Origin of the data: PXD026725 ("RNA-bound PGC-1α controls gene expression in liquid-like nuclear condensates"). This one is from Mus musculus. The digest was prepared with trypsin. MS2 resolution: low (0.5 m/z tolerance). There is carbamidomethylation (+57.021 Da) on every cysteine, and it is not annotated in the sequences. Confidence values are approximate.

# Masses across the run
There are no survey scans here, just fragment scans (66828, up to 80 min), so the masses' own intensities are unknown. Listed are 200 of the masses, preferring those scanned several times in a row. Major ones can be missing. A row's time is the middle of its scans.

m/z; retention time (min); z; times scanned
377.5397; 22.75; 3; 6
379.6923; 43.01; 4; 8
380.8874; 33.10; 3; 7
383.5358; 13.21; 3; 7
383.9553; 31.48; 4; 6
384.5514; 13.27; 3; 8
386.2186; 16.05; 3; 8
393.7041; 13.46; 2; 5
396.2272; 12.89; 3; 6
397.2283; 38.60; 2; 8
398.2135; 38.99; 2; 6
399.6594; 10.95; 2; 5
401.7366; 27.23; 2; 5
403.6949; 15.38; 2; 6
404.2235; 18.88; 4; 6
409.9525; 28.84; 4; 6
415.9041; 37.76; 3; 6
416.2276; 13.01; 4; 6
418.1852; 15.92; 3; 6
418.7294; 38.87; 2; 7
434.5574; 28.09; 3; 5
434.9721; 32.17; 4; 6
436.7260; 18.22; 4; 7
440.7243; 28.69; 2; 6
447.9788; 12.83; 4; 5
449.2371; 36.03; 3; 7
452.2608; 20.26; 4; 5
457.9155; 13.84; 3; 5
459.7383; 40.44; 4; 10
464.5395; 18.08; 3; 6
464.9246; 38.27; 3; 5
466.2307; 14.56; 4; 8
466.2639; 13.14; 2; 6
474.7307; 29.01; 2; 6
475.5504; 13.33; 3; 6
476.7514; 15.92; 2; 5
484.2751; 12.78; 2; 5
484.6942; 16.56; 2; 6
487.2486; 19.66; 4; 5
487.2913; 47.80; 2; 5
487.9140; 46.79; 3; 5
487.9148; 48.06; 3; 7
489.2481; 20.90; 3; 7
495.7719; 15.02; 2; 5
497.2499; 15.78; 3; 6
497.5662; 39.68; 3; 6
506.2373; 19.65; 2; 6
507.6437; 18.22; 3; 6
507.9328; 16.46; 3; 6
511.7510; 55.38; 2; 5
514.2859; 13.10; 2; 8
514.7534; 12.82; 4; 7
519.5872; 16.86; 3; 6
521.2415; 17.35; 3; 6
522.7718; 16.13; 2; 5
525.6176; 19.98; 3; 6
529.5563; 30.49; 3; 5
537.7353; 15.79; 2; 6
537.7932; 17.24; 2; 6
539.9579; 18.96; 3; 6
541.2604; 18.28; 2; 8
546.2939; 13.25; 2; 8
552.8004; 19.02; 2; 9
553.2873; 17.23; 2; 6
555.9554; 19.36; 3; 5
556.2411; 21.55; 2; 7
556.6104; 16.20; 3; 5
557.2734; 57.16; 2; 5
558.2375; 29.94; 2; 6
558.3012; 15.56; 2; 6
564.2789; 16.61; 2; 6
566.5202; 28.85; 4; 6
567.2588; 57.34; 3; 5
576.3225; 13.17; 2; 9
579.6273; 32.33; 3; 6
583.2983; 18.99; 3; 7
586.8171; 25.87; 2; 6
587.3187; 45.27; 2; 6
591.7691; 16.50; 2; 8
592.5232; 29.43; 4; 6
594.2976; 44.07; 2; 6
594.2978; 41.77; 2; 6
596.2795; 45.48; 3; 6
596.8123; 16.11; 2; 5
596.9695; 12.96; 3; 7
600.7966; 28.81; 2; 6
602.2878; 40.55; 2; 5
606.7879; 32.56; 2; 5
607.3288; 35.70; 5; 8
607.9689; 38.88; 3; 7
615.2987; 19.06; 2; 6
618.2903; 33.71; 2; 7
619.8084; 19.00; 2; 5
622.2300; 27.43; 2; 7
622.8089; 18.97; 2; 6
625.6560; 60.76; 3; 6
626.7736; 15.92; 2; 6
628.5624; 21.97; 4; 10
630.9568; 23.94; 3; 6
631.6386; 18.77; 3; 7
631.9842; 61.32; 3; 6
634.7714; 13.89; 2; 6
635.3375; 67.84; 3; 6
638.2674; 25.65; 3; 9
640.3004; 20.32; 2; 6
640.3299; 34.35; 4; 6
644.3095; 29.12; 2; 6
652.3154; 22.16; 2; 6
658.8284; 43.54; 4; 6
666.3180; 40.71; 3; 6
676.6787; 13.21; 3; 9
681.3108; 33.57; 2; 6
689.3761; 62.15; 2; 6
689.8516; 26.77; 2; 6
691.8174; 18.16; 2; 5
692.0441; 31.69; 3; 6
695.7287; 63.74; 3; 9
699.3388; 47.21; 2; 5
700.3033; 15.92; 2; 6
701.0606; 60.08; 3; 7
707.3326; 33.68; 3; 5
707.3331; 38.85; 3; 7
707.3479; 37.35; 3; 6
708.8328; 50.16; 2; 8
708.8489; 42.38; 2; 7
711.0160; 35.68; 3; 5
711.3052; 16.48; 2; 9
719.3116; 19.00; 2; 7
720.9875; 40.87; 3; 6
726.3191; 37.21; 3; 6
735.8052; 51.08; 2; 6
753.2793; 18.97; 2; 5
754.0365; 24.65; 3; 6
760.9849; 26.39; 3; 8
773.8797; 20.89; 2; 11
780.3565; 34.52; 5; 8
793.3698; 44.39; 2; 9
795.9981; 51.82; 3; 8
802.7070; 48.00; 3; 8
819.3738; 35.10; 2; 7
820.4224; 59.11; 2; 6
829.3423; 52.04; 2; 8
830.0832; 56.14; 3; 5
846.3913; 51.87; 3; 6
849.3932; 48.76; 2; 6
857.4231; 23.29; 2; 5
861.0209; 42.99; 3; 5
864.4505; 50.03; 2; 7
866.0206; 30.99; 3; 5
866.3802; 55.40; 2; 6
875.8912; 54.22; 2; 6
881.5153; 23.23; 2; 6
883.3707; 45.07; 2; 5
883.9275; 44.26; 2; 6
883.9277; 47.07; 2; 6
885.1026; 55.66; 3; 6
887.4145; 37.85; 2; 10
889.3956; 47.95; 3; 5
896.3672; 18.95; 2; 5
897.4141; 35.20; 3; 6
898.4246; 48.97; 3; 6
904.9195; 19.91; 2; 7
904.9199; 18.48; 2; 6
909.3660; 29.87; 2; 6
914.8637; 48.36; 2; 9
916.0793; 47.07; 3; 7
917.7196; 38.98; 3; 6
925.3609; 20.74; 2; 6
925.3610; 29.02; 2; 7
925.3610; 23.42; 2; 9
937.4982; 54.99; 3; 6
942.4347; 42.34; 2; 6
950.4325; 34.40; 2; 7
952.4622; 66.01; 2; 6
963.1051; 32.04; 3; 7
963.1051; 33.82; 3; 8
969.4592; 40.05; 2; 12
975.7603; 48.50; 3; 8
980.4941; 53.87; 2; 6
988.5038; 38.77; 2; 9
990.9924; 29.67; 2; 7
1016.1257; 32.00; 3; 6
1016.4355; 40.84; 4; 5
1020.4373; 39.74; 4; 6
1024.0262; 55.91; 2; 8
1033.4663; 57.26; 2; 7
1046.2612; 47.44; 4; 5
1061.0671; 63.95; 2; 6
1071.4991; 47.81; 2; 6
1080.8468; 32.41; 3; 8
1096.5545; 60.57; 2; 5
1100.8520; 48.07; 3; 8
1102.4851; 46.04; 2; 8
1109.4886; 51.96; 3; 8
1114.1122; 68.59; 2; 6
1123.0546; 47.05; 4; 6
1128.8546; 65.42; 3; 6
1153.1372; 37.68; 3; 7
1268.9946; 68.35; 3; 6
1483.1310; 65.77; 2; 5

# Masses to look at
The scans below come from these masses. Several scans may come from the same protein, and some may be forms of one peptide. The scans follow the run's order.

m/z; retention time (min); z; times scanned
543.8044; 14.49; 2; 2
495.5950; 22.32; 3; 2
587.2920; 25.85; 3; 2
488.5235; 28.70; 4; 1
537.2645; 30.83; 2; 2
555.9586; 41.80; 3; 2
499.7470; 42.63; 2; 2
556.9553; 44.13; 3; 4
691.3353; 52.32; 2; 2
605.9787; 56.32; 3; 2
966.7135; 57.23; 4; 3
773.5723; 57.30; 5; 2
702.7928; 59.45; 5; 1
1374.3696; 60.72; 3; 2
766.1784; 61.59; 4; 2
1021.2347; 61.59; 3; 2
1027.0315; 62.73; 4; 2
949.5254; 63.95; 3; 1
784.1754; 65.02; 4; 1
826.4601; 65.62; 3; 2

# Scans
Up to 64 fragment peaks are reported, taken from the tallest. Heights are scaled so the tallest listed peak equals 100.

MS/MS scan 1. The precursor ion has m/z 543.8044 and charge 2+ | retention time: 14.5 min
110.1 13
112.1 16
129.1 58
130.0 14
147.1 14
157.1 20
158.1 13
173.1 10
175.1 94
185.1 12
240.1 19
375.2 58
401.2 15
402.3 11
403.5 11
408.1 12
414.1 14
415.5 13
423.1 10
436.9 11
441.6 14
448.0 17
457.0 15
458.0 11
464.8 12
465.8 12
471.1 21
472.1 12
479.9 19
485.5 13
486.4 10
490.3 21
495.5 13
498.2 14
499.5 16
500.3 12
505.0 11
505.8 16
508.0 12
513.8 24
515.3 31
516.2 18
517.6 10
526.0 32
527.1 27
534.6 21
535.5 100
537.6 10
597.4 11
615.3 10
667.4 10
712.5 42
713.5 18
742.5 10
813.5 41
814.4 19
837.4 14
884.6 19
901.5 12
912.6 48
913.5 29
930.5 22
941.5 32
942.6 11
Top hit: KQAIRDAER
Conf.: 0.99
Lower-ranked matches: none found
Protein: Cell division cycle 5-like protein (Cdc5l, Q6A068)
Fragment assignments: y1 at 175.1, y3 at 375.2, y4 at 490.3, y8++ at 479.9, b5 at 597.4, b6 at 712.5, b8 at 912.6, y6-NH3 at 742.5, y7-NH3 at 813.5, y8-NH3 at 941.5, b2-NH3 at 240.1, a8 at 884.6, b6 13C at 713.5, y7-NH3 13C at 814.4, b8 13C at 913.5, y8-NH3 13C at 942.6

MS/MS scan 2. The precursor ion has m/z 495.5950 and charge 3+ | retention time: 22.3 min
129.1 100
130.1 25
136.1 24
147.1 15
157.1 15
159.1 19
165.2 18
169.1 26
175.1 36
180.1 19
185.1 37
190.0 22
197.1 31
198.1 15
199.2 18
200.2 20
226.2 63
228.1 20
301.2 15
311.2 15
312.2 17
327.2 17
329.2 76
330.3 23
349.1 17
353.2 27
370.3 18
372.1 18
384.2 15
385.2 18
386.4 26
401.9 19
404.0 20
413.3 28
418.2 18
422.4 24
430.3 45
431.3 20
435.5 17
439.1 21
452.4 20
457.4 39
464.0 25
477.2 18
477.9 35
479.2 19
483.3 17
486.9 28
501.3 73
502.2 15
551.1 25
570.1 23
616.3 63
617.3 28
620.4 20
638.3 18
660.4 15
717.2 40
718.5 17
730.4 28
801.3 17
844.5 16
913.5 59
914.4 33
Top hit: SGTTPKPVTN[+0.9840]ATPGR
Conf.: 0.99
Lower-ranked matches: none found
Protein: Cell division cycle 5-like protein (Cdc5l, Q6A068)
Fragment assignments: y1 at 175.1, y3 at 329.2, y4 at 430.3, y5 at 501.3, y6 at 616.3, y9 at 913.5, y9++ at 457.4, y12++ at 620.4, b9++ at 435.5, y1-H2O at 157.1, y3-H2O at 311.2, y3-NH3 at 312.2, y5-H2O at 483.3, b3-H2O at 228.1, y11++ or b12-H2O++ at 570.1, y5 13C at 502.2, y6 13C at 617.3, y9 13C at 914.4

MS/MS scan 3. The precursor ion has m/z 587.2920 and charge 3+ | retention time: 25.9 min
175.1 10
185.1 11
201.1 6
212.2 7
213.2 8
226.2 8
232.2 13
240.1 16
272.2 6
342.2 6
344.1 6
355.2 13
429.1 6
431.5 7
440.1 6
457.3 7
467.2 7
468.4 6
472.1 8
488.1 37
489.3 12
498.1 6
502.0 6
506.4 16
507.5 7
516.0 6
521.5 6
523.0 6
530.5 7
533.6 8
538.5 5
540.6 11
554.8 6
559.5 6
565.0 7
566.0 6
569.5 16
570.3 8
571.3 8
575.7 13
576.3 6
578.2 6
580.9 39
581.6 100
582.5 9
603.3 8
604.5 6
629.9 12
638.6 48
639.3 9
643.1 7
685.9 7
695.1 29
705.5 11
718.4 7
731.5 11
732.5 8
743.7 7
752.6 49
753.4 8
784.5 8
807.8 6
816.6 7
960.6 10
Top hit: QQDLDGELRSEKEGR
Conf.: 0.99
Lower-ranked matches: none found
Protein: Cell division cycle 5-like protein (Cdc5l, Q6A068)
Fragment assignments: y1 at 175.1, y2 at 232.2, y6 at 705.5, y7++ at 431.5, y8++ at 488.1, y10++ at 580.9, y11++ at 638.6, y12++ at 695.1, y13++ at 752.6, y14++ at 816.6, b2-NH3 at 240.1, b3-NH3 at 355.2, b6-H2O at 639.3, b14-H2O++ at 784.5, parent-H2O+++ at 581.6

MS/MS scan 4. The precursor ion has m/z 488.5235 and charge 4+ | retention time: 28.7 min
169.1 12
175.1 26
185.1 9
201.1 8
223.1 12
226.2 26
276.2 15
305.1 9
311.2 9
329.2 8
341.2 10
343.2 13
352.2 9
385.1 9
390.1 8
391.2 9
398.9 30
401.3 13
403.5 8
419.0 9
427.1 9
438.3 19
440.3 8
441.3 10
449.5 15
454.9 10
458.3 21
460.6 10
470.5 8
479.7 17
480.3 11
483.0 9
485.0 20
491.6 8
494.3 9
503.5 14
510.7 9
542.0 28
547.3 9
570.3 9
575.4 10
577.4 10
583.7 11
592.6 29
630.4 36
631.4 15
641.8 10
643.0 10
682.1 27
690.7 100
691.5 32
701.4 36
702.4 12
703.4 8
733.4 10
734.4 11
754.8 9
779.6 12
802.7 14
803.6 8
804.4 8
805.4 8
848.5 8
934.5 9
Top hit: SGTTPKPVTNATPGRTPLR
Conf.: 0.99
Lower-ranked matches: none found
Protein: Cell division cycle 5-like protein (Cdc5l, Q6A068)
Fragment assignments: y1 at 175.1, y3 at 385.1, y7++ at 398.9, y9++ at 485.0, y10++ at 542.0, y11++ at 592.6, y13++ at 690.7, y14++ at 754.8, b15++ at 733.4, b4-H2O at 329.2

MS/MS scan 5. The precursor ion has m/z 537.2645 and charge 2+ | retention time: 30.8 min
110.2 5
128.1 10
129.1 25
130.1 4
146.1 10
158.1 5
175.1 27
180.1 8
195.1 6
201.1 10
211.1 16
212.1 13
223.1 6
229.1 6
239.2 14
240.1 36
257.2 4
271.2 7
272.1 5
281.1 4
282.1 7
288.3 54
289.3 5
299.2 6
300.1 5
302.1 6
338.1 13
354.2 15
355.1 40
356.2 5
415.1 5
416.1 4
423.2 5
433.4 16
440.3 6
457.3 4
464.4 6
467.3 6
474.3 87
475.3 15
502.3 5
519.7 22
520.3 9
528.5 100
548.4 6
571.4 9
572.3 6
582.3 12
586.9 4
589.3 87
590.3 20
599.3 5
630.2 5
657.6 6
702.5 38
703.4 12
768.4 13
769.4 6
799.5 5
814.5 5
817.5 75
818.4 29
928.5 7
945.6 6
Top hit: QQDLDGELR
Conf.: 0.99
Lower-ranked matches: none found
Protein: Cell division cycle 5-like protein (Cdc5l, Q6A068)
Fragment assignments: y1 at 175.1, y2 at 288.3, y4 at 474.3, y5 at 589.3, y6 at 702.5, y7 at 817.5, y8 at 945.6, b2 at 257.2, y1-NH3 at 158.1, y2-NH3 at 271.2, y5-H2O at 571.4, y7-H2O at 799.5, y8-NH3 at 928.5, b2-H2O at 239.2, b2-NH3 at 240.1, b3-H2O at 354.2, b3-NH3 at 355.1, b4-H2O at 467.3, b5-H2O at 582.3, b7-H2O at 768.4, a2 at 229.1, parent-H2O++ at 528.5, b3-NH3 13C at 356.2, y4 13C at 475.3, y5 13C at 590.3, y6 13C at 703.4, y7 13C at 818.4

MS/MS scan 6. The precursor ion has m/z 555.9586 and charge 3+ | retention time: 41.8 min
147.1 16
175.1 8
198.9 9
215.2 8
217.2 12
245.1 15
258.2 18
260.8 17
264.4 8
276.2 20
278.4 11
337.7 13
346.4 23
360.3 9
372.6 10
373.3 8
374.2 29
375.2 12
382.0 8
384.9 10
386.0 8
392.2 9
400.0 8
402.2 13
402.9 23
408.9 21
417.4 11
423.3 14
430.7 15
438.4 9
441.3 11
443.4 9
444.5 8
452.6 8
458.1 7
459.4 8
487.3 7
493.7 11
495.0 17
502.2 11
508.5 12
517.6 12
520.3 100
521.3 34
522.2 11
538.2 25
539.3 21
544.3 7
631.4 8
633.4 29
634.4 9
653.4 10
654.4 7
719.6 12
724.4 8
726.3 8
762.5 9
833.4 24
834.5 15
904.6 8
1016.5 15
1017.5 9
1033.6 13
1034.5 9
Top hit: KRGVDYNAEIPFEK
Conf.: 0.99
Lower-ranked matches: none found
Protein: Cell division cycle 5-like protein (Cdc5l, Q6A068)
Fragment assignments: y1 at 147.1, y2 at 276.2, y3 at 423.3, y4 at 520.3, y4++ at 260.8, y5 at 633.4, y6 at 762.5, y6++ at 382.0, b4 at 441.3, b6++ at 360.3, b8 at 904.6, b9 at 1033.6, b9++ at 517.6, y2-H2O at 258.2, y7++ or b7++ at 417.4, y7 or b7 at 833.4, y4 13C at 521.3, y5 13C at 634.4, b9 13C at 1034.5

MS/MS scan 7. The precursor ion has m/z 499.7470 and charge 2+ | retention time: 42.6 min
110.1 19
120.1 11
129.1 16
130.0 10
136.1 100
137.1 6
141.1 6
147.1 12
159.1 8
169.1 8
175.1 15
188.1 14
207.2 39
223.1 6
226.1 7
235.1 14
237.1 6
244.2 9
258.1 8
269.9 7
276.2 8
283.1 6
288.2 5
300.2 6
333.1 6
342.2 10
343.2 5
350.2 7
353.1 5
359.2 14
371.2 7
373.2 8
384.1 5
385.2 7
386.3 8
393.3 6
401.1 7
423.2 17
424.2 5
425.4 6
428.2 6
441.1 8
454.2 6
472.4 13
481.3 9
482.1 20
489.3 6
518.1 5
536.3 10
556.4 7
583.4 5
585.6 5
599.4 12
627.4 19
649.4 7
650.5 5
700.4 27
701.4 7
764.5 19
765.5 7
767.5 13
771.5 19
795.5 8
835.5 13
Top hit: YADLLM[+15.9949]EK
Conf.: 0.99
Lower-ranked matches: none found
Protein: Cell division cycle 5-like protein (Cdc5l, Q6A068)
Fragment assignments: y1 at 147.1, y2 at 276.2, y3 at 423.2, y4 at 536.3, y5 at 649.4, y6 at 764.5, y7 at 835.5, b2 at 235.1, b3 at 350.2, y1-H2O at 129.1, y2-H2O at 258.1, a2 at 207.2, y3 13C at 424.2, y6 13C at 765.5

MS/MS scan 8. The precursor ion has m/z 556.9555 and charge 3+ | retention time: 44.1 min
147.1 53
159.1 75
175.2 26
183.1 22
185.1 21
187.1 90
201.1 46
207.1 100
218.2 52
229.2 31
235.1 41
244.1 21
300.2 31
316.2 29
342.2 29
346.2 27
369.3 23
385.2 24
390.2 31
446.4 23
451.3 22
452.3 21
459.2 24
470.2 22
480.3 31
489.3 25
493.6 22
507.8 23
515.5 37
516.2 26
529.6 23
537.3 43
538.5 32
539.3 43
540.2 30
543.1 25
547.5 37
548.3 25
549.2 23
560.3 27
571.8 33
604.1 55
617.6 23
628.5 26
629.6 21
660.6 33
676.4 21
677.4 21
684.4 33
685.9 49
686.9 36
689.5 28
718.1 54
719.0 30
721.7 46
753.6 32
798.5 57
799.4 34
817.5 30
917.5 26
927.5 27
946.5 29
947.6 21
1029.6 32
Compared with scan 7, the neutral mass is about 670.37 Da heavier. Recurring here: scan 7's b2 and y1. Shifted by that mass: that scan's y2 to 946.5 (y8 here).
Top hit: YADLLM[+15.9949]EKETLQAK
Conf.: 0.99
Lower-ranked matches: none found
Protein: Cell division cycle 5-like protein (Cdc5l, Q6A068)
Fragment assignments: y1 at 147.1, y2 at 218.2, y3 at 346.2, y4 at 459.2, y5 at 560.3, y6 at 689.5, y7 at 817.5, y8 at 946.5, y9++ at 547.5, y10++ at 604.1, y11++ at 660.6, y12++ at 718.1, y13++ at 753.6, b2 at 235.1, a2 at 207.1, y8 13C at 947.6

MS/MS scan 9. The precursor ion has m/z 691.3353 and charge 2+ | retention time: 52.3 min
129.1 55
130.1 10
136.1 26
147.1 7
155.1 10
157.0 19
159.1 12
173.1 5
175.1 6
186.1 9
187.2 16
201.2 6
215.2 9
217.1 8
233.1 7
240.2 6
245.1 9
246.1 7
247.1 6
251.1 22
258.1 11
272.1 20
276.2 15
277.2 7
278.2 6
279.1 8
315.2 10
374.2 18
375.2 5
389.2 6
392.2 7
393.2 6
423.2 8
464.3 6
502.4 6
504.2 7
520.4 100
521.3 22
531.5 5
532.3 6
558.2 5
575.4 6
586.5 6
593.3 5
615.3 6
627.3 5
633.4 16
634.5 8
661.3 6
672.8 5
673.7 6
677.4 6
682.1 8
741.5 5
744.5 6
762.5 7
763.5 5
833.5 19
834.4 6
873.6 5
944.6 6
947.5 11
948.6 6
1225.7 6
Relative to scan 6, the neutral mass is about 284.20 Da lighter. The peaks in common include that scan's y1, y2, y3, y4, y5 and y6. Moved by the same mass: that scan's b4 to 157.0 (b2 here).
Top hit: GVDYNAEIPFEK
Conf.: 0.99
Lower-ranked matches: none found
Protein: Cell division cycle 5-like protein (Cdc5l, Q6A068)
Fragment assignments: y1 at 147.1, y2 at 276.2, y3 at 423.2, y4 at 520.4, y5 at 633.4, y6 at 762.5, y7 at 833.5, y8 at 947.5, y10 at 1225.7, b2 at 157.0, b3 at 272.1, y2-H2O at 258.1, y5-H2O at 615.3, y6-H2O at 744.5, b5-NH3 at 532.3, a2 at 129.1, Y immonium at 136.1, y4 13C at 521.3, y5 13C at 634.5, y8 13C at 948.6

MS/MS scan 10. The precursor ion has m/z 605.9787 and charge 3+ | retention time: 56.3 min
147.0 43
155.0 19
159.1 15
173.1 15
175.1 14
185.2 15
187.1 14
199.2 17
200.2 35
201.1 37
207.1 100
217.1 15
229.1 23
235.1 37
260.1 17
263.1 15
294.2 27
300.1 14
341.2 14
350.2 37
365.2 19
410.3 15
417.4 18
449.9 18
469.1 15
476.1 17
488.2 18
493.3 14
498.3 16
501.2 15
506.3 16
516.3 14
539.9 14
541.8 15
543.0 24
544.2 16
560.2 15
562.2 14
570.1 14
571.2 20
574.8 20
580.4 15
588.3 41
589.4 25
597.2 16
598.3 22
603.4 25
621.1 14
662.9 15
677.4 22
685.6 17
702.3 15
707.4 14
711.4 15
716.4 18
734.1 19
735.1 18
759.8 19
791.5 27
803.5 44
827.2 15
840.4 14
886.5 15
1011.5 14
Relative to scan 8, the neutral mass is about 147.07 Da heavier. Shared peaks include scan 8's b2. Shifted by that mass, divided by the ion's charge: scan 8's y1 to 294.2 (y2 here), y2 to 365.2 (y3 here), y3 to 493.3 (y4 here), y5 to 707.4 (y6 here), y9++ to 621.1 (y10++ here).
Top hit: YADLLM[+15.9949]EKETLQAKF
Conf.: 0.99
Lower-ranked matches: none found
Protein: Cell division cycle 5-like protein (Cdc5l, Q6A068)
Fragment assignments: y2 at 294.2, y3 at 365.2, y4 at 493.3, y6 at 707.4, y10++ at 621.1, y11++ at 677.4, y12++ at 734.1, y13++ at 791.5, y14++ at 827.2, b2 at 235.1, b3 at 350.2, y5-H2O at 588.3, b2-H2O at 217.1, a2 at 207.1

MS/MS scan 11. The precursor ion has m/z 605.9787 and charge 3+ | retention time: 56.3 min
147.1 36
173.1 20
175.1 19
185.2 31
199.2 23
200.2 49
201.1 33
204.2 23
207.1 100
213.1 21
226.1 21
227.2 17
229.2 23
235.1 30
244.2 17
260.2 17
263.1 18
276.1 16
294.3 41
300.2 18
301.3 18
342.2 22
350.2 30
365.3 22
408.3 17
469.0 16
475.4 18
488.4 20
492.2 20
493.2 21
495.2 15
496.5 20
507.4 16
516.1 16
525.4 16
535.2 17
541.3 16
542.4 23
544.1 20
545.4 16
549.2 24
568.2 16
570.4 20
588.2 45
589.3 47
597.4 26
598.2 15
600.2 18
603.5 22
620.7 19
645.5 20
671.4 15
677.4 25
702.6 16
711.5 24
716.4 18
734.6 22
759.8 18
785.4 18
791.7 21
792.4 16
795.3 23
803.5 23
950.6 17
The same precursor as scan 10 and at about the same time. The peaks in common include that scan's b2, b3, y2, y3, y4, y11++ and y13++.
Top hit: YADLLM[+15.9949]EKETLQAKF
Conf.: 0.98
Lower-ranked matches: none found
Protein: Cell division cycle 5-like protein (Cdc5l, Q6A068)
Fragment assignments: y2 at 294.3, y3 at 365.3, y4 at 493.2, y11++ at 677.4, y13++ at 791.7, b2 at 235.1, b3 at 350.2, a2 at 207.1, parent-H2O+++ at 600.2

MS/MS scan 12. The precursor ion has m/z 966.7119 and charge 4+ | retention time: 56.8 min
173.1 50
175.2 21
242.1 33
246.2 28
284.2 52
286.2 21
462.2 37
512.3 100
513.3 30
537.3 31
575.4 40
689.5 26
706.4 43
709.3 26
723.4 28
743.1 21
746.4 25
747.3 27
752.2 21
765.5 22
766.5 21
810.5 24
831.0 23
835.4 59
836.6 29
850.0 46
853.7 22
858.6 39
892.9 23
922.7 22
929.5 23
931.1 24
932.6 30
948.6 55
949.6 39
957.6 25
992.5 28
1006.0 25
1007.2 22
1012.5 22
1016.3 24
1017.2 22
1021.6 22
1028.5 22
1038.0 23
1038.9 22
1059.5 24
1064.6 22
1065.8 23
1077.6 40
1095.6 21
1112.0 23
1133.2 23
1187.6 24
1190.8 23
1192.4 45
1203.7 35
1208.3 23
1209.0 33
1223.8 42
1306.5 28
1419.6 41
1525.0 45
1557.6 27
Top hit: LKPGEIDPNPETKPARPDPIDM[+15.9949]DEDELEMLSEAR
Conf.: 0.98
Lower-ranked matches: none found
Protein: Cell division cycle 5-like protein (Cdc5l, Q6A068)
Fragment assignments: y1 at 175.2, y2 at 246.2, y4 at 462.2, y5 at 575.4, y6 at 706.4, y7 at 835.4, y8 at 948.6, y9 at 1077.6, y10 at 1192.4, y14++ at 850.0, y17++ at 1012.5, y22+++ at 858.6, y27+++ at 1038.0, y32+++ at 1208.3, b2 at 242.1, b11 at 1190.8, y9-H2O at 1059.5, b13 or y12-NH3 at 1419.6, y7 13C at 836.6, y8 13C at 949.6

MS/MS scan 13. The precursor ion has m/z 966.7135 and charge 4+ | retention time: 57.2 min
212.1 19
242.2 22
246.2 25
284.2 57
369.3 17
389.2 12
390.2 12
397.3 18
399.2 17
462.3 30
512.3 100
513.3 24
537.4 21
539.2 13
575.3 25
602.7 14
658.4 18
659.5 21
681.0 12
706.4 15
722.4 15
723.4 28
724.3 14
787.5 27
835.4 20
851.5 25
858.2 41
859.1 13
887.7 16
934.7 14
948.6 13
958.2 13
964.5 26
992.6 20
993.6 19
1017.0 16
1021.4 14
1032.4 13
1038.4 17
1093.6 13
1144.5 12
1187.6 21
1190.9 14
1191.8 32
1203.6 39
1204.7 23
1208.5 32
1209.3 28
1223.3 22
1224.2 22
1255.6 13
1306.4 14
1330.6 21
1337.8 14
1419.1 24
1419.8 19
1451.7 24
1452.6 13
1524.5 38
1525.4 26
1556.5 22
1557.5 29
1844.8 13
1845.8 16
Same precursor as scan 12 and at about the same time. A modification may sit on another residue here, which would move the fragments between the two sites. Recurring here: scan 12's b2, y2, y4 and y5.
Top hit: LKPGEIDPNPETKPARPDPIDMDEDELEM[+15.9949]LSEAR
Conf.: 0.85
Lower-ranked matches: LKPGEIDPNPETKPARPDPIDM[+15.9949]DEDELEMLSEAR 0.15
Protein: Cell division cycle 5-like protein (Cdc5l, Q6A068)
Fragment assignments under the best match: y2 at 246.2, y4 at 462.3, y5 at 575.3, y6 at 722.4, y7 at 851.5, y9 at 1093.6, y10 at 1208.5, y12 at 1452.6, y21++ at 1223.3, y23++ at 1337.8, y27++ at 1556.5, b2 at 242.2, y8 or b9 at 964.5, y10 13C at 1209.3

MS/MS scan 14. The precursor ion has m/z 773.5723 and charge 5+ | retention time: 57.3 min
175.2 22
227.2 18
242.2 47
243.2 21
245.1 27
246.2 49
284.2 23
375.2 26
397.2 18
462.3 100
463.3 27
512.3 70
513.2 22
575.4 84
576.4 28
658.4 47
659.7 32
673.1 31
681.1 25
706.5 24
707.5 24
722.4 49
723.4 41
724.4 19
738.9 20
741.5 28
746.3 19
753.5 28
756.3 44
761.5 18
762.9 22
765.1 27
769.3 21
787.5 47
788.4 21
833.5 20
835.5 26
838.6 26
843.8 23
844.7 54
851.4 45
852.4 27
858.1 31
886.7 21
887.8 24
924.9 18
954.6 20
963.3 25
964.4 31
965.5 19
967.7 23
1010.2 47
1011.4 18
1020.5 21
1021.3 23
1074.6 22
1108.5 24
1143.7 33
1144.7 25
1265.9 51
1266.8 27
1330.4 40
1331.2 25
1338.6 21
Same neutral mass as scan 13, at another charge and at about the same time. Recurring here: that scan's b2, y2, y4, y5, y6 and y7.
Top hit: LKPGEIDPNPETKPARPDPIDMDEDELEM[+15.9949]LSEAR
Conf.: 0.70
Lower-ranked matches: LKPGEIDPNPETKPARPDPIDM[+15.9949]DEDELEMLSEAR 0.20
Protein: Cell division cycle 5-like protein (Cdc5l, Q6A068)
Fragment assignments under the best match: y1 at 175.2, y2 at 246.2, y3 at 375.2, y4 at 462.3, y5 at 575.4, y6 at 722.4, y7 at 851.4, y8 at 964.4, b2 at 242.2, b7 at 753.5, b20-H2O++ at 1074.6, b8-NH3 or y7-H2O at 833.5, y25+++ or b26+++ at 967.7, y4 13C at 463.3, y5 13C at 576.4, y7 13C at 852.4, y8 13C at 965.5

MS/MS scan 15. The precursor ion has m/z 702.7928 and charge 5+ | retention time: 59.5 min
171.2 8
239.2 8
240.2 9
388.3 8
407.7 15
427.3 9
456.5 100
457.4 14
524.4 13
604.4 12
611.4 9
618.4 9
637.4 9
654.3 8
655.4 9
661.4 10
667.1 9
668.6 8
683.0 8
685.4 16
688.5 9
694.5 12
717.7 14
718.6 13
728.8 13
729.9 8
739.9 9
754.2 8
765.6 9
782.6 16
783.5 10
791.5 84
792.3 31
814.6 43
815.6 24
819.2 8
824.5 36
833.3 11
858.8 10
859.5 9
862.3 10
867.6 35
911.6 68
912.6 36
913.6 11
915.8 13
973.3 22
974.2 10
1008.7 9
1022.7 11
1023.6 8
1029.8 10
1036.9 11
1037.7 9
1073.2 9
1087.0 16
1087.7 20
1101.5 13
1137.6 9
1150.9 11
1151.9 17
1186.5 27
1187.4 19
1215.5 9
Top hit: AVQKDLPRPSEVNETILRPLNVEPPLTDLQK
Conf.: 0.90
Lower-ranked matches: none found
Protein: Cell division cycle 5-like protein (Cdc5l, Q6A068)
Fragment assignments: y3 at 388.3, y5 at 604.4, y6 at 717.7, y7 at 814.6, y8 at 911.6, y8++ at 456.5, b2 at 171.2, b4 at 427.3, b6 at 655.4, b11++ at 611.4, b14++ at 782.6, b15++ at 833.3, b21++ at 1186.5, b21+++ at 791.5, b5-H2O at 524.4, b6-H2O at 637.4, y9-H2O or y27-H2O+++ at 1022.7, y7 13C at 815.6, y8 13C at 912.6

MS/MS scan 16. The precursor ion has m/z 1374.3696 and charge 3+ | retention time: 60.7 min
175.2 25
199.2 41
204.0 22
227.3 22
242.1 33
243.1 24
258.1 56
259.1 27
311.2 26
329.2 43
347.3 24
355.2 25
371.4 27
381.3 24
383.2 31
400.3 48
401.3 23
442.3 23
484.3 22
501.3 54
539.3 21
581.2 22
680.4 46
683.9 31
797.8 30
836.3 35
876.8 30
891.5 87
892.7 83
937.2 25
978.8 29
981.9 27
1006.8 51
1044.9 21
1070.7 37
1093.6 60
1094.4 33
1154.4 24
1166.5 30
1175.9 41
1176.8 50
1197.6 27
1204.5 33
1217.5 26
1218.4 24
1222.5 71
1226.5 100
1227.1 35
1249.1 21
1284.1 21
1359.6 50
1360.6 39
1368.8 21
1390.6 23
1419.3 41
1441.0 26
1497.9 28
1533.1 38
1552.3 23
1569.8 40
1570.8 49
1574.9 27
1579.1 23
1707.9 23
Top hit: ILQEAQNLM[+15.9949]ALTNVDTPLKGGLNTPLHESDFSGVTPQR
Conf.: 0.99
Lower-ranked matches: none found
Protein: Cell division cycle 5-like protein (Cdc5l, Q6A068)
Fragment assignments: y1 at 175.2, y3 at 400.3, y4 at 501.3, y6++ at 329.2, y8 at 891.5, y10 at 1093.6, y11 at 1222.5, y12 at 1359.6, y12++ at 680.4, y14 at 1569.8, y19++ at 1006.8, y20++ at 1070.7, y22++ at 1175.9, y24++ at 1284.1, y26++ at 1390.6, y27++ at 1441.0, y29++ at 1533.1, b2 at 227.3, b3 at 355.2, b4 at 484.3, y3-NH3 at 383.2, a2 at 199.2, y23++ or b23++ at 1226.5, y10 13C at 1094.4, y12 13C at 1360.6

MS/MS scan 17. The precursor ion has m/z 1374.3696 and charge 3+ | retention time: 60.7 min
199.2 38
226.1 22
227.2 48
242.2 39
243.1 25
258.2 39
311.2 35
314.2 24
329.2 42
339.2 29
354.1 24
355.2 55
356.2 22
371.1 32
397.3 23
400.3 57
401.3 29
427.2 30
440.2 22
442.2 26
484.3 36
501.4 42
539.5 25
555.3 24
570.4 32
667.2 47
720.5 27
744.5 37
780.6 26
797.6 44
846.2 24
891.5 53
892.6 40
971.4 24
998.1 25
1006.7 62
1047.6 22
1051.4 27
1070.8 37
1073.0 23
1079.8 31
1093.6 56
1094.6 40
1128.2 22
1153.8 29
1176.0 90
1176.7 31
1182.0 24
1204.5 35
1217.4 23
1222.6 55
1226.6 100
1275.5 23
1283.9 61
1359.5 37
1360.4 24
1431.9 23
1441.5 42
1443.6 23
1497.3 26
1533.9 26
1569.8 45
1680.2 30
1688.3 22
Same precursor as scan 16 and at about the same time. Recurring here: scan 16's y8, y10, y11, y12, y14, y20++, y22++ and y24++.
Top hit: ILQEAQNLM[+15.9949]ALTNVDTPLKGGLNTPLHESDFSGVTPQR
Conf.: 0.99
Lower-ranked matches: none found
Protein: Cell division cycle 5-like protein (Cdc5l, Q6A068)
Fragment assignments: y3 at 400.3, y4 at 501.4, y6++ at 329.2, y7 at 744.5, y8 at 891.5, y10 at 1093.6, y11 at 1222.6, y12 at 1359.5, y14 at 1569.8, y20++ at 1070.8, y22++ at 1176.0, y24++ at 1283.9, y28++ at 1497.3, b2 at 227.2, b3 at 355.2, b4 at 484.3, b5 at 555.3, b7 at 797.6, y27-H2O++ at 1431.9, a2 at 199.2, y19++ or y9 at 1006.7, b23-H2O++ or y23-H2O++ at 1217.4, y23++ or b23++ at 1226.6, y10 13C at 1094.6, y12 13C at 1360.4

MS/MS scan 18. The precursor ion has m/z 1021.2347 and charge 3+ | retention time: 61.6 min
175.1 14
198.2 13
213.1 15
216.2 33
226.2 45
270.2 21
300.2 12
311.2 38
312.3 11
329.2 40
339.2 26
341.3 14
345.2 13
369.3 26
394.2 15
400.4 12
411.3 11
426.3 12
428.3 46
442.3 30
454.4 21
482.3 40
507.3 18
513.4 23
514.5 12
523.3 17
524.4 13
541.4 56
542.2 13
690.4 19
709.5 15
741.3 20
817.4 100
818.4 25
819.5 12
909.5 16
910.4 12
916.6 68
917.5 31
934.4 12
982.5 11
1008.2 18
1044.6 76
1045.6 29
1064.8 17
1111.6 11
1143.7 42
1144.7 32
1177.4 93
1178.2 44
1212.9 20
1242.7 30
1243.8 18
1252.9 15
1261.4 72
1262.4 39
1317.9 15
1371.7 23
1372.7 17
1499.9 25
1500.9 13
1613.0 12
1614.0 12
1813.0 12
Top hit: SKLVLPAPQISDAELQEVVKVGQASEVAR
Conf.: 0.99
Lower-ranked matches: none found
Protein: Cell division cycle 5-like protein (Cdc5l, Q6A068)
Fragment assignments: y1 at 175.1, y3 at 345.2, y8 at 817.4, y9 at 916.6, y10 at 1044.6, y11 at 1143.7, y12 at 1242.7, y13 at 1371.7, y14 at 1499.9, y15 at 1613.0, y17 at 1813.0, y19++ at 1008.2, y22++ at 1177.4, y23++ at 1212.9, y24++ at 1261.4, y25++ at 1317.9, b2 at 216.2, b3 at 329.2, b4 at 428.3, b5 at 541.4, b7 at 709.5, b2-H2O at 198.2, b3-H2O at 311.2, b4-NH3 at 411.3, a4 at 400.4, a5 at 513.4, y10++ or b5-H2O at 523.3, y20++ or b20-H2O++ at 1064.8, b5 13C at 542.2, y8 13C at 818.4, y9 13C at 917.5, y10 13C at 1045.6, y11 13C at 1144.7, y12 13C at 1243.8, y13 13C at 1372.7, y14 13C at 1500.9, y15 13C at 1614.0

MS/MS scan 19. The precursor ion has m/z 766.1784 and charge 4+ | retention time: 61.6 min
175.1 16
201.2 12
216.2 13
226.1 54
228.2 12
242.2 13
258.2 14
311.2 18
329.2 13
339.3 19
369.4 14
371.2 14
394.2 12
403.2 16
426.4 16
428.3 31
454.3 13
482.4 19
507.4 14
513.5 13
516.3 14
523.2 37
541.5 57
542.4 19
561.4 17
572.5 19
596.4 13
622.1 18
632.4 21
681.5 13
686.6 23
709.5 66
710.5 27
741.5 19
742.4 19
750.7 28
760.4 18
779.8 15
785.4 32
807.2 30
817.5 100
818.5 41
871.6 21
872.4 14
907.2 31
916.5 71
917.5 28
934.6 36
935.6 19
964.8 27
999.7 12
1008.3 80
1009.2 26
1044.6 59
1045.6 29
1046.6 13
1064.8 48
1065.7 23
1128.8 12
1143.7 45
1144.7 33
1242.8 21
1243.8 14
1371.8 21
Same neutral mass as scan 18, at another charge and at about the same time. Recurring here: scan 18's y1, y8, y9, y10, y11, y12, y13 and y19++.
Top hit: SKLVLPAPQISDAELQEVVKVGQASEVAR
Conf.: 0.99
Lower-ranked matches: none found
Protein: Cell division cycle 5-like protein (Cdc5l, Q6A068)
Fragment assignments: y1 at 175.1, y5 at 561.4, y6 at 632.4, y7 at 760.4, y8 at 817.5, y9 at 916.5, y10 at 1044.6, y11 at 1143.7, y11++ at 572.5, y12 at 1242.8, y12++ at 622.1, y13 at 1371.8, y13++ at 686.6, y14++ at 750.7, y15++ at 807.2, y16++ at 871.6, y17++ at 907.2, y18++ at 964.8, y19++ at 1008.3, y20++ at 1064.8, y21++ at 1128.8, y22+++ at 785.4, b2 at 216.2, b3 at 329.2, b4 at 428.3, b5 at 541.5, b7 at 709.5, b9 at 934.6, y2-H2O at 228.2, y14-H2O++ at 741.5, b3-H2O at 311.2, a5 at 513.5, b5 13C at 542.4, b7 13C at 710.5, y8 13C at 818.5, y9 13C at 917.5, b9 13C at 935.6, y10 13C at 1045.6, y11 13C at 1144.7, y12 13C at 1243.8

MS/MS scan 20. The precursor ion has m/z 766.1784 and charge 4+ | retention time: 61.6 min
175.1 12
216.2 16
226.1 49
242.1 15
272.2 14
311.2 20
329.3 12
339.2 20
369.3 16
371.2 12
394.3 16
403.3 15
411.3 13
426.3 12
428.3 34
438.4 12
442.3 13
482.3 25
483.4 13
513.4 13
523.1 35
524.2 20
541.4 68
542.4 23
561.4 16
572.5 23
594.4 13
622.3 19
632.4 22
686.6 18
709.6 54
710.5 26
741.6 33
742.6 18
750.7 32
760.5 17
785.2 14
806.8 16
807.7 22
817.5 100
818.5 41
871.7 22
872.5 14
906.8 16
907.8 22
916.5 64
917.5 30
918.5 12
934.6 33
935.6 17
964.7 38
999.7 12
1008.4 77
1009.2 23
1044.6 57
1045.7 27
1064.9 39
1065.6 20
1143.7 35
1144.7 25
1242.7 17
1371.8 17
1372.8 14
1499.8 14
Same precursor as scan 19 and at about the same time. Shared peaks include that scan's y13, y13++, y14++, y16++, y18++, y19++, y20++ and y22+++.
Top hit: SKLVLPAPQISDAELQEVVKVGQASEVAR
Conf.: 0.99
Lower-ranked matches: none found
Protein: Cell division cycle 5-like protein (Cdc5l, Q6A068)
Fragment assignments: y1 at 175.1, y5 at 561.4, y6 at 632.4, y7 at 760.5, y8 at 817.5, y9 at 916.5, y10 at 1044.6, y10++ at 523.1, y11 at 1143.7, y11++ at 572.5, y12 at 1242.7, y13 at 1371.8, y13++ at 686.6, y14 at 1499.8, y14++ at 750.7, y16++ at 871.7, y18++ at 964.7, y19++ at 1008.4, y20++ at 1064.9, y22+++ at 785.2, b2 at 216.2, b3 at 329.3, b4 at 428.3, b5 at 541.4, b7 at 709.6, b9 at 934.6, y14-H2O++ at 741.6, b3-H2O at 311.2, b4-NH3 at 411.3, a5 at 513.4, b26+++ or y17++ at 906.8, b5 13C at 542.4, b7 13C at 710.5, y8 13C at 818.5, y9 13C at 917.5, b9 13C at 935.6, y10 13C at 1045.7, y11 13C at 1144.7, y13 13C at 1372.8

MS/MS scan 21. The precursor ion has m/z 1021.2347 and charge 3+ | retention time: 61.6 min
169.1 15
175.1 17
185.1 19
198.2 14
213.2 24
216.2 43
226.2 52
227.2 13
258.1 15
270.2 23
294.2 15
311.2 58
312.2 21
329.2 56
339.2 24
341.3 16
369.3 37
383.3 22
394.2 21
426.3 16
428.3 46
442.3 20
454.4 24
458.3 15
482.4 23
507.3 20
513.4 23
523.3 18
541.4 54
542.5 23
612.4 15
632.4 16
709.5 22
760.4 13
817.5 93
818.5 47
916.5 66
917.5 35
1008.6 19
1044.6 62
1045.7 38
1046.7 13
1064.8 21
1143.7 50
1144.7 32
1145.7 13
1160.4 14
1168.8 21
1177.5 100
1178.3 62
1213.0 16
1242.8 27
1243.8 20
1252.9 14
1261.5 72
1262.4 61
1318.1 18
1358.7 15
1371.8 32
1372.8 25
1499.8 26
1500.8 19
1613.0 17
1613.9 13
Same precursor as scan 18 and at about the same time. The peaks in common include scan 18's y12, y13, y14, y15, y22++, y23++, y24++ and y25++.
Top hit: SKLVLPAPQISDAELQEVVKVGQASEVAR
Conf.: 0.99
Lower-ranked matches: none found
Protein: Cell division cycle 5-like protein (Cdc5l, Q6A068)
Fragment assignments: y1 at 175.1, y6 at 632.4, y7 at 760.4, y8 at 817.5, y9 at 916.5, y10 at 1044.6, y11 at 1143.7, y12 at 1242.8, y13 at 1371.8, y14 at 1499.8, y15 at 1613.0, y22++ at 1177.5, y23++ at 1213.0, y24++ at 1261.5, y25++ at 1318.1, b2 at 216.2, b3 at 329.2, b4 at 428.3, b5 at 541.4, b7 at 709.5, b2-H2O at 198.2, b3-H2O at 311.2, a5 at 513.4, y20++ or b20-H2O++ at 1064.8, b5 13C at 542.5, y8 13C at 818.5, y9 13C at 917.5, y10 13C at 1045.7, y11 13C at 1144.7, y12 13C at 1243.8, y13 13C at 1372.8, y14 13C at 1500.8, y15 13C at 1613.9

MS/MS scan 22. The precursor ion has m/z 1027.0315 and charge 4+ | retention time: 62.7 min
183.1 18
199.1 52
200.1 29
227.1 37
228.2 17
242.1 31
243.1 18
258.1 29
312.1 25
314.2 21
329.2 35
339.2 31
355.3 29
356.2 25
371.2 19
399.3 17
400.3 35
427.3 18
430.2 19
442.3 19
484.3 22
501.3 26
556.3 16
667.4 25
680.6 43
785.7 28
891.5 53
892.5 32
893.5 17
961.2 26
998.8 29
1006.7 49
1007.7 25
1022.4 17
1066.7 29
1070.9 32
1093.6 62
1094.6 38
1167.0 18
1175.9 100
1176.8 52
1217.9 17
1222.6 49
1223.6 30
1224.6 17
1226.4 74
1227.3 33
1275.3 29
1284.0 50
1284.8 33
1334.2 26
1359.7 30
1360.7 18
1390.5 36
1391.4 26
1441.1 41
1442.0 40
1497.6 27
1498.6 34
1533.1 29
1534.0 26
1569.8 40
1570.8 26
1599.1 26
Compared with scan 16, the neutral mass is about 15.99 Da lighter. The peaks in common include that scan's y12++, y14, y20++, y22++, y24++, y26++, y27++ and y29++.
Top hit: ILQEAQNLMALTNVDTPLKGGLNTPLHESDFSGVTPQR
Conf.: 0.99
Lower-ranked matches: none found
Protein: Cell division cycle 5-like protein (Cdc5l, Q6A068)
Fragment assignments: y3 at 400.3, y4 at 501.3, y6++ at 329.2, y8 at 891.5, y10 at 1093.6, y11 at 1222.6, y12 at 1359.7, y12++ at 680.6, y14 at 1569.8, y14++ at 785.7, y20++ at 1070.9, y22++ at 1175.9, y23++ at 1226.4, y24++ at 1284.0, y26++ at 1390.5, y27++ at 1441.1, y28++ at 1497.6, y28+++ at 998.8, y29++ at 1533.1, y29+++ at 1022.4, b2 at 227.1, b3 at 355.3, b4 at 484.3, b7++ at 399.3, b30-H2O++ at 1599.1, a2 at 199.1, y19++ or y9 at 1006.7, y8 13C at 892.5, y10 13C at 1094.6, y11 13C at 1223.6, y12 13C at 1360.7, y14 13C at 1570.8

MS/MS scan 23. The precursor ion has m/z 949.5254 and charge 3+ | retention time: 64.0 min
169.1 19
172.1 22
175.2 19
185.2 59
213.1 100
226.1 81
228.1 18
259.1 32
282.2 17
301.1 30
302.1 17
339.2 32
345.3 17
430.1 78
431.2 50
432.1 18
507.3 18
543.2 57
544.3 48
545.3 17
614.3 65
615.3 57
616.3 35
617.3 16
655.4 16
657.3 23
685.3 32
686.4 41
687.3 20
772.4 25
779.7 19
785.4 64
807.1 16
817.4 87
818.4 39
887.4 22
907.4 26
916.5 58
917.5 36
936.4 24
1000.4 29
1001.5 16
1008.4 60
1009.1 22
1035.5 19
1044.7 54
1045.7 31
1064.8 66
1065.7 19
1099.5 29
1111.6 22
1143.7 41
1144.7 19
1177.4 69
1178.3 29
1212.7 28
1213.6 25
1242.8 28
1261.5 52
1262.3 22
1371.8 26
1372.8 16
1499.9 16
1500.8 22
Relative to scan 18, the neutral mass is about 215.13 Da lighter. The peaks in common include scan 18's y11, y12, y13, y14, y19++, y22++, y23++ and y24++. Shifted by that mass: that scan's b4 to 213.1 (b2 here).
Top hit: LVLPAPQISDAELQEVVKVGQASEVAR
Conf.: 0.99
Lower-ranked matches: none found
Protein: Cell division cycle 5-like protein (Cdc5l, Q6A068)
Fragment assignments: y1 at 175.2, y3 at 345.3, y8 at 817.4, y9 at 916.5, y10 at 1044.7, y11 at 1143.7, y12 at 1242.8, y13 at 1371.8, y13++ at 686.4, y14 at 1499.9, y15++ at 807.1, y17++ at 907.4, y19++ at 1008.4, y20++ at 1064.8, y22++ at 1177.4, y22+++ at 785.4, y23++ at 1212.7, y24++ at 1261.5, b2 at 213.1, y2-H2O at 228.1, a2 at 185.2, y8 13C at 818.4, y9 13C at 917.5, y10 13C at 1045.7, y11 13C at 1144.7, y13 13C at 1372.8

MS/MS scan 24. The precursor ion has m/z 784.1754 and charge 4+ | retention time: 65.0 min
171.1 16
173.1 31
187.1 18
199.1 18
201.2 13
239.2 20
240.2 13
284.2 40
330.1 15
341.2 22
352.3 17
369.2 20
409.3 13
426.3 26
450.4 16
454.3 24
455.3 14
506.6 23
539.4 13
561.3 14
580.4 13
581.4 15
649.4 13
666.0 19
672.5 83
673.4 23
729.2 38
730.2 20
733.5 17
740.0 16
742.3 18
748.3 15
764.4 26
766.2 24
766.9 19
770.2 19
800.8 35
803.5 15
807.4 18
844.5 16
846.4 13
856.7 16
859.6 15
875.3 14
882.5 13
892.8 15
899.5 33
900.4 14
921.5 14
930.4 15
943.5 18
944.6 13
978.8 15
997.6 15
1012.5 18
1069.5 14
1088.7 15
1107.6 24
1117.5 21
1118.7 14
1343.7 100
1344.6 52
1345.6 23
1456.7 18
Top hit: LGLLGLPAPKNDFEIVLPENAEKELEER
Conf.: 0.90
Lower-ranked matches: none found
Protein: Cell division cycle 5-like protein (Cdc5l, Q6A068)
Fragment assignments: y6 at 803.5, y9 at 1117.5, y11 at 1343.7, y11++ at 672.5, y12 at 1456.7, y12++ at 729.2, y15++ at 899.5, y20+++ at 800.8, y22+++ at 856.7, b2 at 171.1, b3 at 284.2, b5 at 454.3, b14++ at 733.5, b10-NH3 at 943.5, a5 at 426.3, a6 at 539.4, y9 13C at 1118.7, y11 13C at 1344.6

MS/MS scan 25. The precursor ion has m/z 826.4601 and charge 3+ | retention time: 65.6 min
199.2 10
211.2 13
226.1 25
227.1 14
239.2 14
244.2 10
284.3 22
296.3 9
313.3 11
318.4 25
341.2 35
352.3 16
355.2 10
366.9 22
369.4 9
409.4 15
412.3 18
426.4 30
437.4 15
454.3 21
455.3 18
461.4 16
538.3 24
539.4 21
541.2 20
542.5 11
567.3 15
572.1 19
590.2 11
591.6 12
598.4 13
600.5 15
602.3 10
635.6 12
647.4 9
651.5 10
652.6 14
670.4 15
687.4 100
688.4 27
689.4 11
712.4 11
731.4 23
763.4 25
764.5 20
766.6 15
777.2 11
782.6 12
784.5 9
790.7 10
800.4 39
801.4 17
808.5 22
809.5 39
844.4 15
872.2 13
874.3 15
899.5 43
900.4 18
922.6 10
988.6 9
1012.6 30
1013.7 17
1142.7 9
Against scan 24, this peptide measures about 656.31 Da lighter. The peaks in common include that scan's b3 and b5. Shifted by that mass: scan 24's y9 to 461.4 (y4 here), y11 to 687.4 (y6 here), y12 to 800.4 (y7 here).
Top hit: LGLLGLPAPKNDFEIVLPENAEK
Conf.: 0.99
Lower-ranked matches: none found
Protein: Cell division cycle 5-like protein (Cdc5l, Q6A068)
Fragment assignments: y4 at 461.4, y5 at 590.2, y6 at 687.4, y7 at 800.4, y8 at 899.5, y9 at 1012.6, y15++ at 872.2, b3 at 284.3, b5 at 454.3, y6-NH3 at 670.4, a4 at 369.4, a5 at 426.4, y6 13C at 688.4, y7 13C at 801.4, y8 13C at 900.4, y9 13C at 1013.7

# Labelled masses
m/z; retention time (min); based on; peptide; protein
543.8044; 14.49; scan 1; KQAIRDAER; Cdc5l
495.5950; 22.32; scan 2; SGTTPKPVTN[+0.9840]ATPGR; Cdc5l
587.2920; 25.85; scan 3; QQDLDGELRSEKEGR; Cdc5l
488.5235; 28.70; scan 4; SGTTPKPVTNATPGRTPLR; Cdc5l
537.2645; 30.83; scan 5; QQDLDGELR; Cdc5l
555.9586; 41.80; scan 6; KRGVDYNAEIPFEK; Cdc5l
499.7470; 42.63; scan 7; YADLLM[+15.9949]EK; Cdc5l
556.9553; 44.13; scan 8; YADLLM[+15.9949]EKETLQAK; Cdc5l
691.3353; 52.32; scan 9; GVDYNAEIPFEK; Cdc5l
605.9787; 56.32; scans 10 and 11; YADLLM[+15.9949]EKETLQAKF; Cdc5l
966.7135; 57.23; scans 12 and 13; LKPGEIDPNPETKPARPDPIDM[+15.9949]DEDELEMLSEAR; Cdc5l
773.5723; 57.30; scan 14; LKPGEIDPNPETKPARPDPIDMDEDELEM[+15.9949]LSEAR (site uncertain); Cdc5l
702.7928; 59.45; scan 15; AVQKDLPRPSEVNETILRPLNVEPPLTDLQK; Cdc5l
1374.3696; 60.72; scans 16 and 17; ILQEAQNLM[+15.9949]ALTNVDTPLKGGLNTPLHESDFSGVTPQR; Cdc5l
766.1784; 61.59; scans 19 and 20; SKLVLPAPQISDAELQEVVKVGQASEVAR; Cdc5l
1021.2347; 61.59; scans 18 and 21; SKLVLPAPQISDAELQEVVKVGQASEVAR; Cdc5l
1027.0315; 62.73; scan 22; ILQEAQNLMALTNVDTPLKGGLNTPLHESDFSGVTPQR; Cdc5l
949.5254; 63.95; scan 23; LVLPAPQISDAELQEVVKVGQASEVAR; Cdc5l
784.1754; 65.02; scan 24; LGLLGLPAPKNDFEIVLPENAEKELEER; Cdc5l
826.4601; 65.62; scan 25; LGLLGLPAPKNDFEIVLPENAEK; Cdc5l

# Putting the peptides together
- Scans 1, 2, 3, 4, 5, 6, 7, 8, 9, 10, 11, 12, 13, 14, 15, 16, 17, 18, 19, 20, 21, 22, 23, 24 and 25: 17 peptides of Cell division cycle 5-like protein (Cdc5l, Q6A068). These scans cover residues 123-156, 205-218, 244-258, 293-321, 362-399, 427-445, 478-505, 522-530, 540-570 and 788-802 of its 802 residues.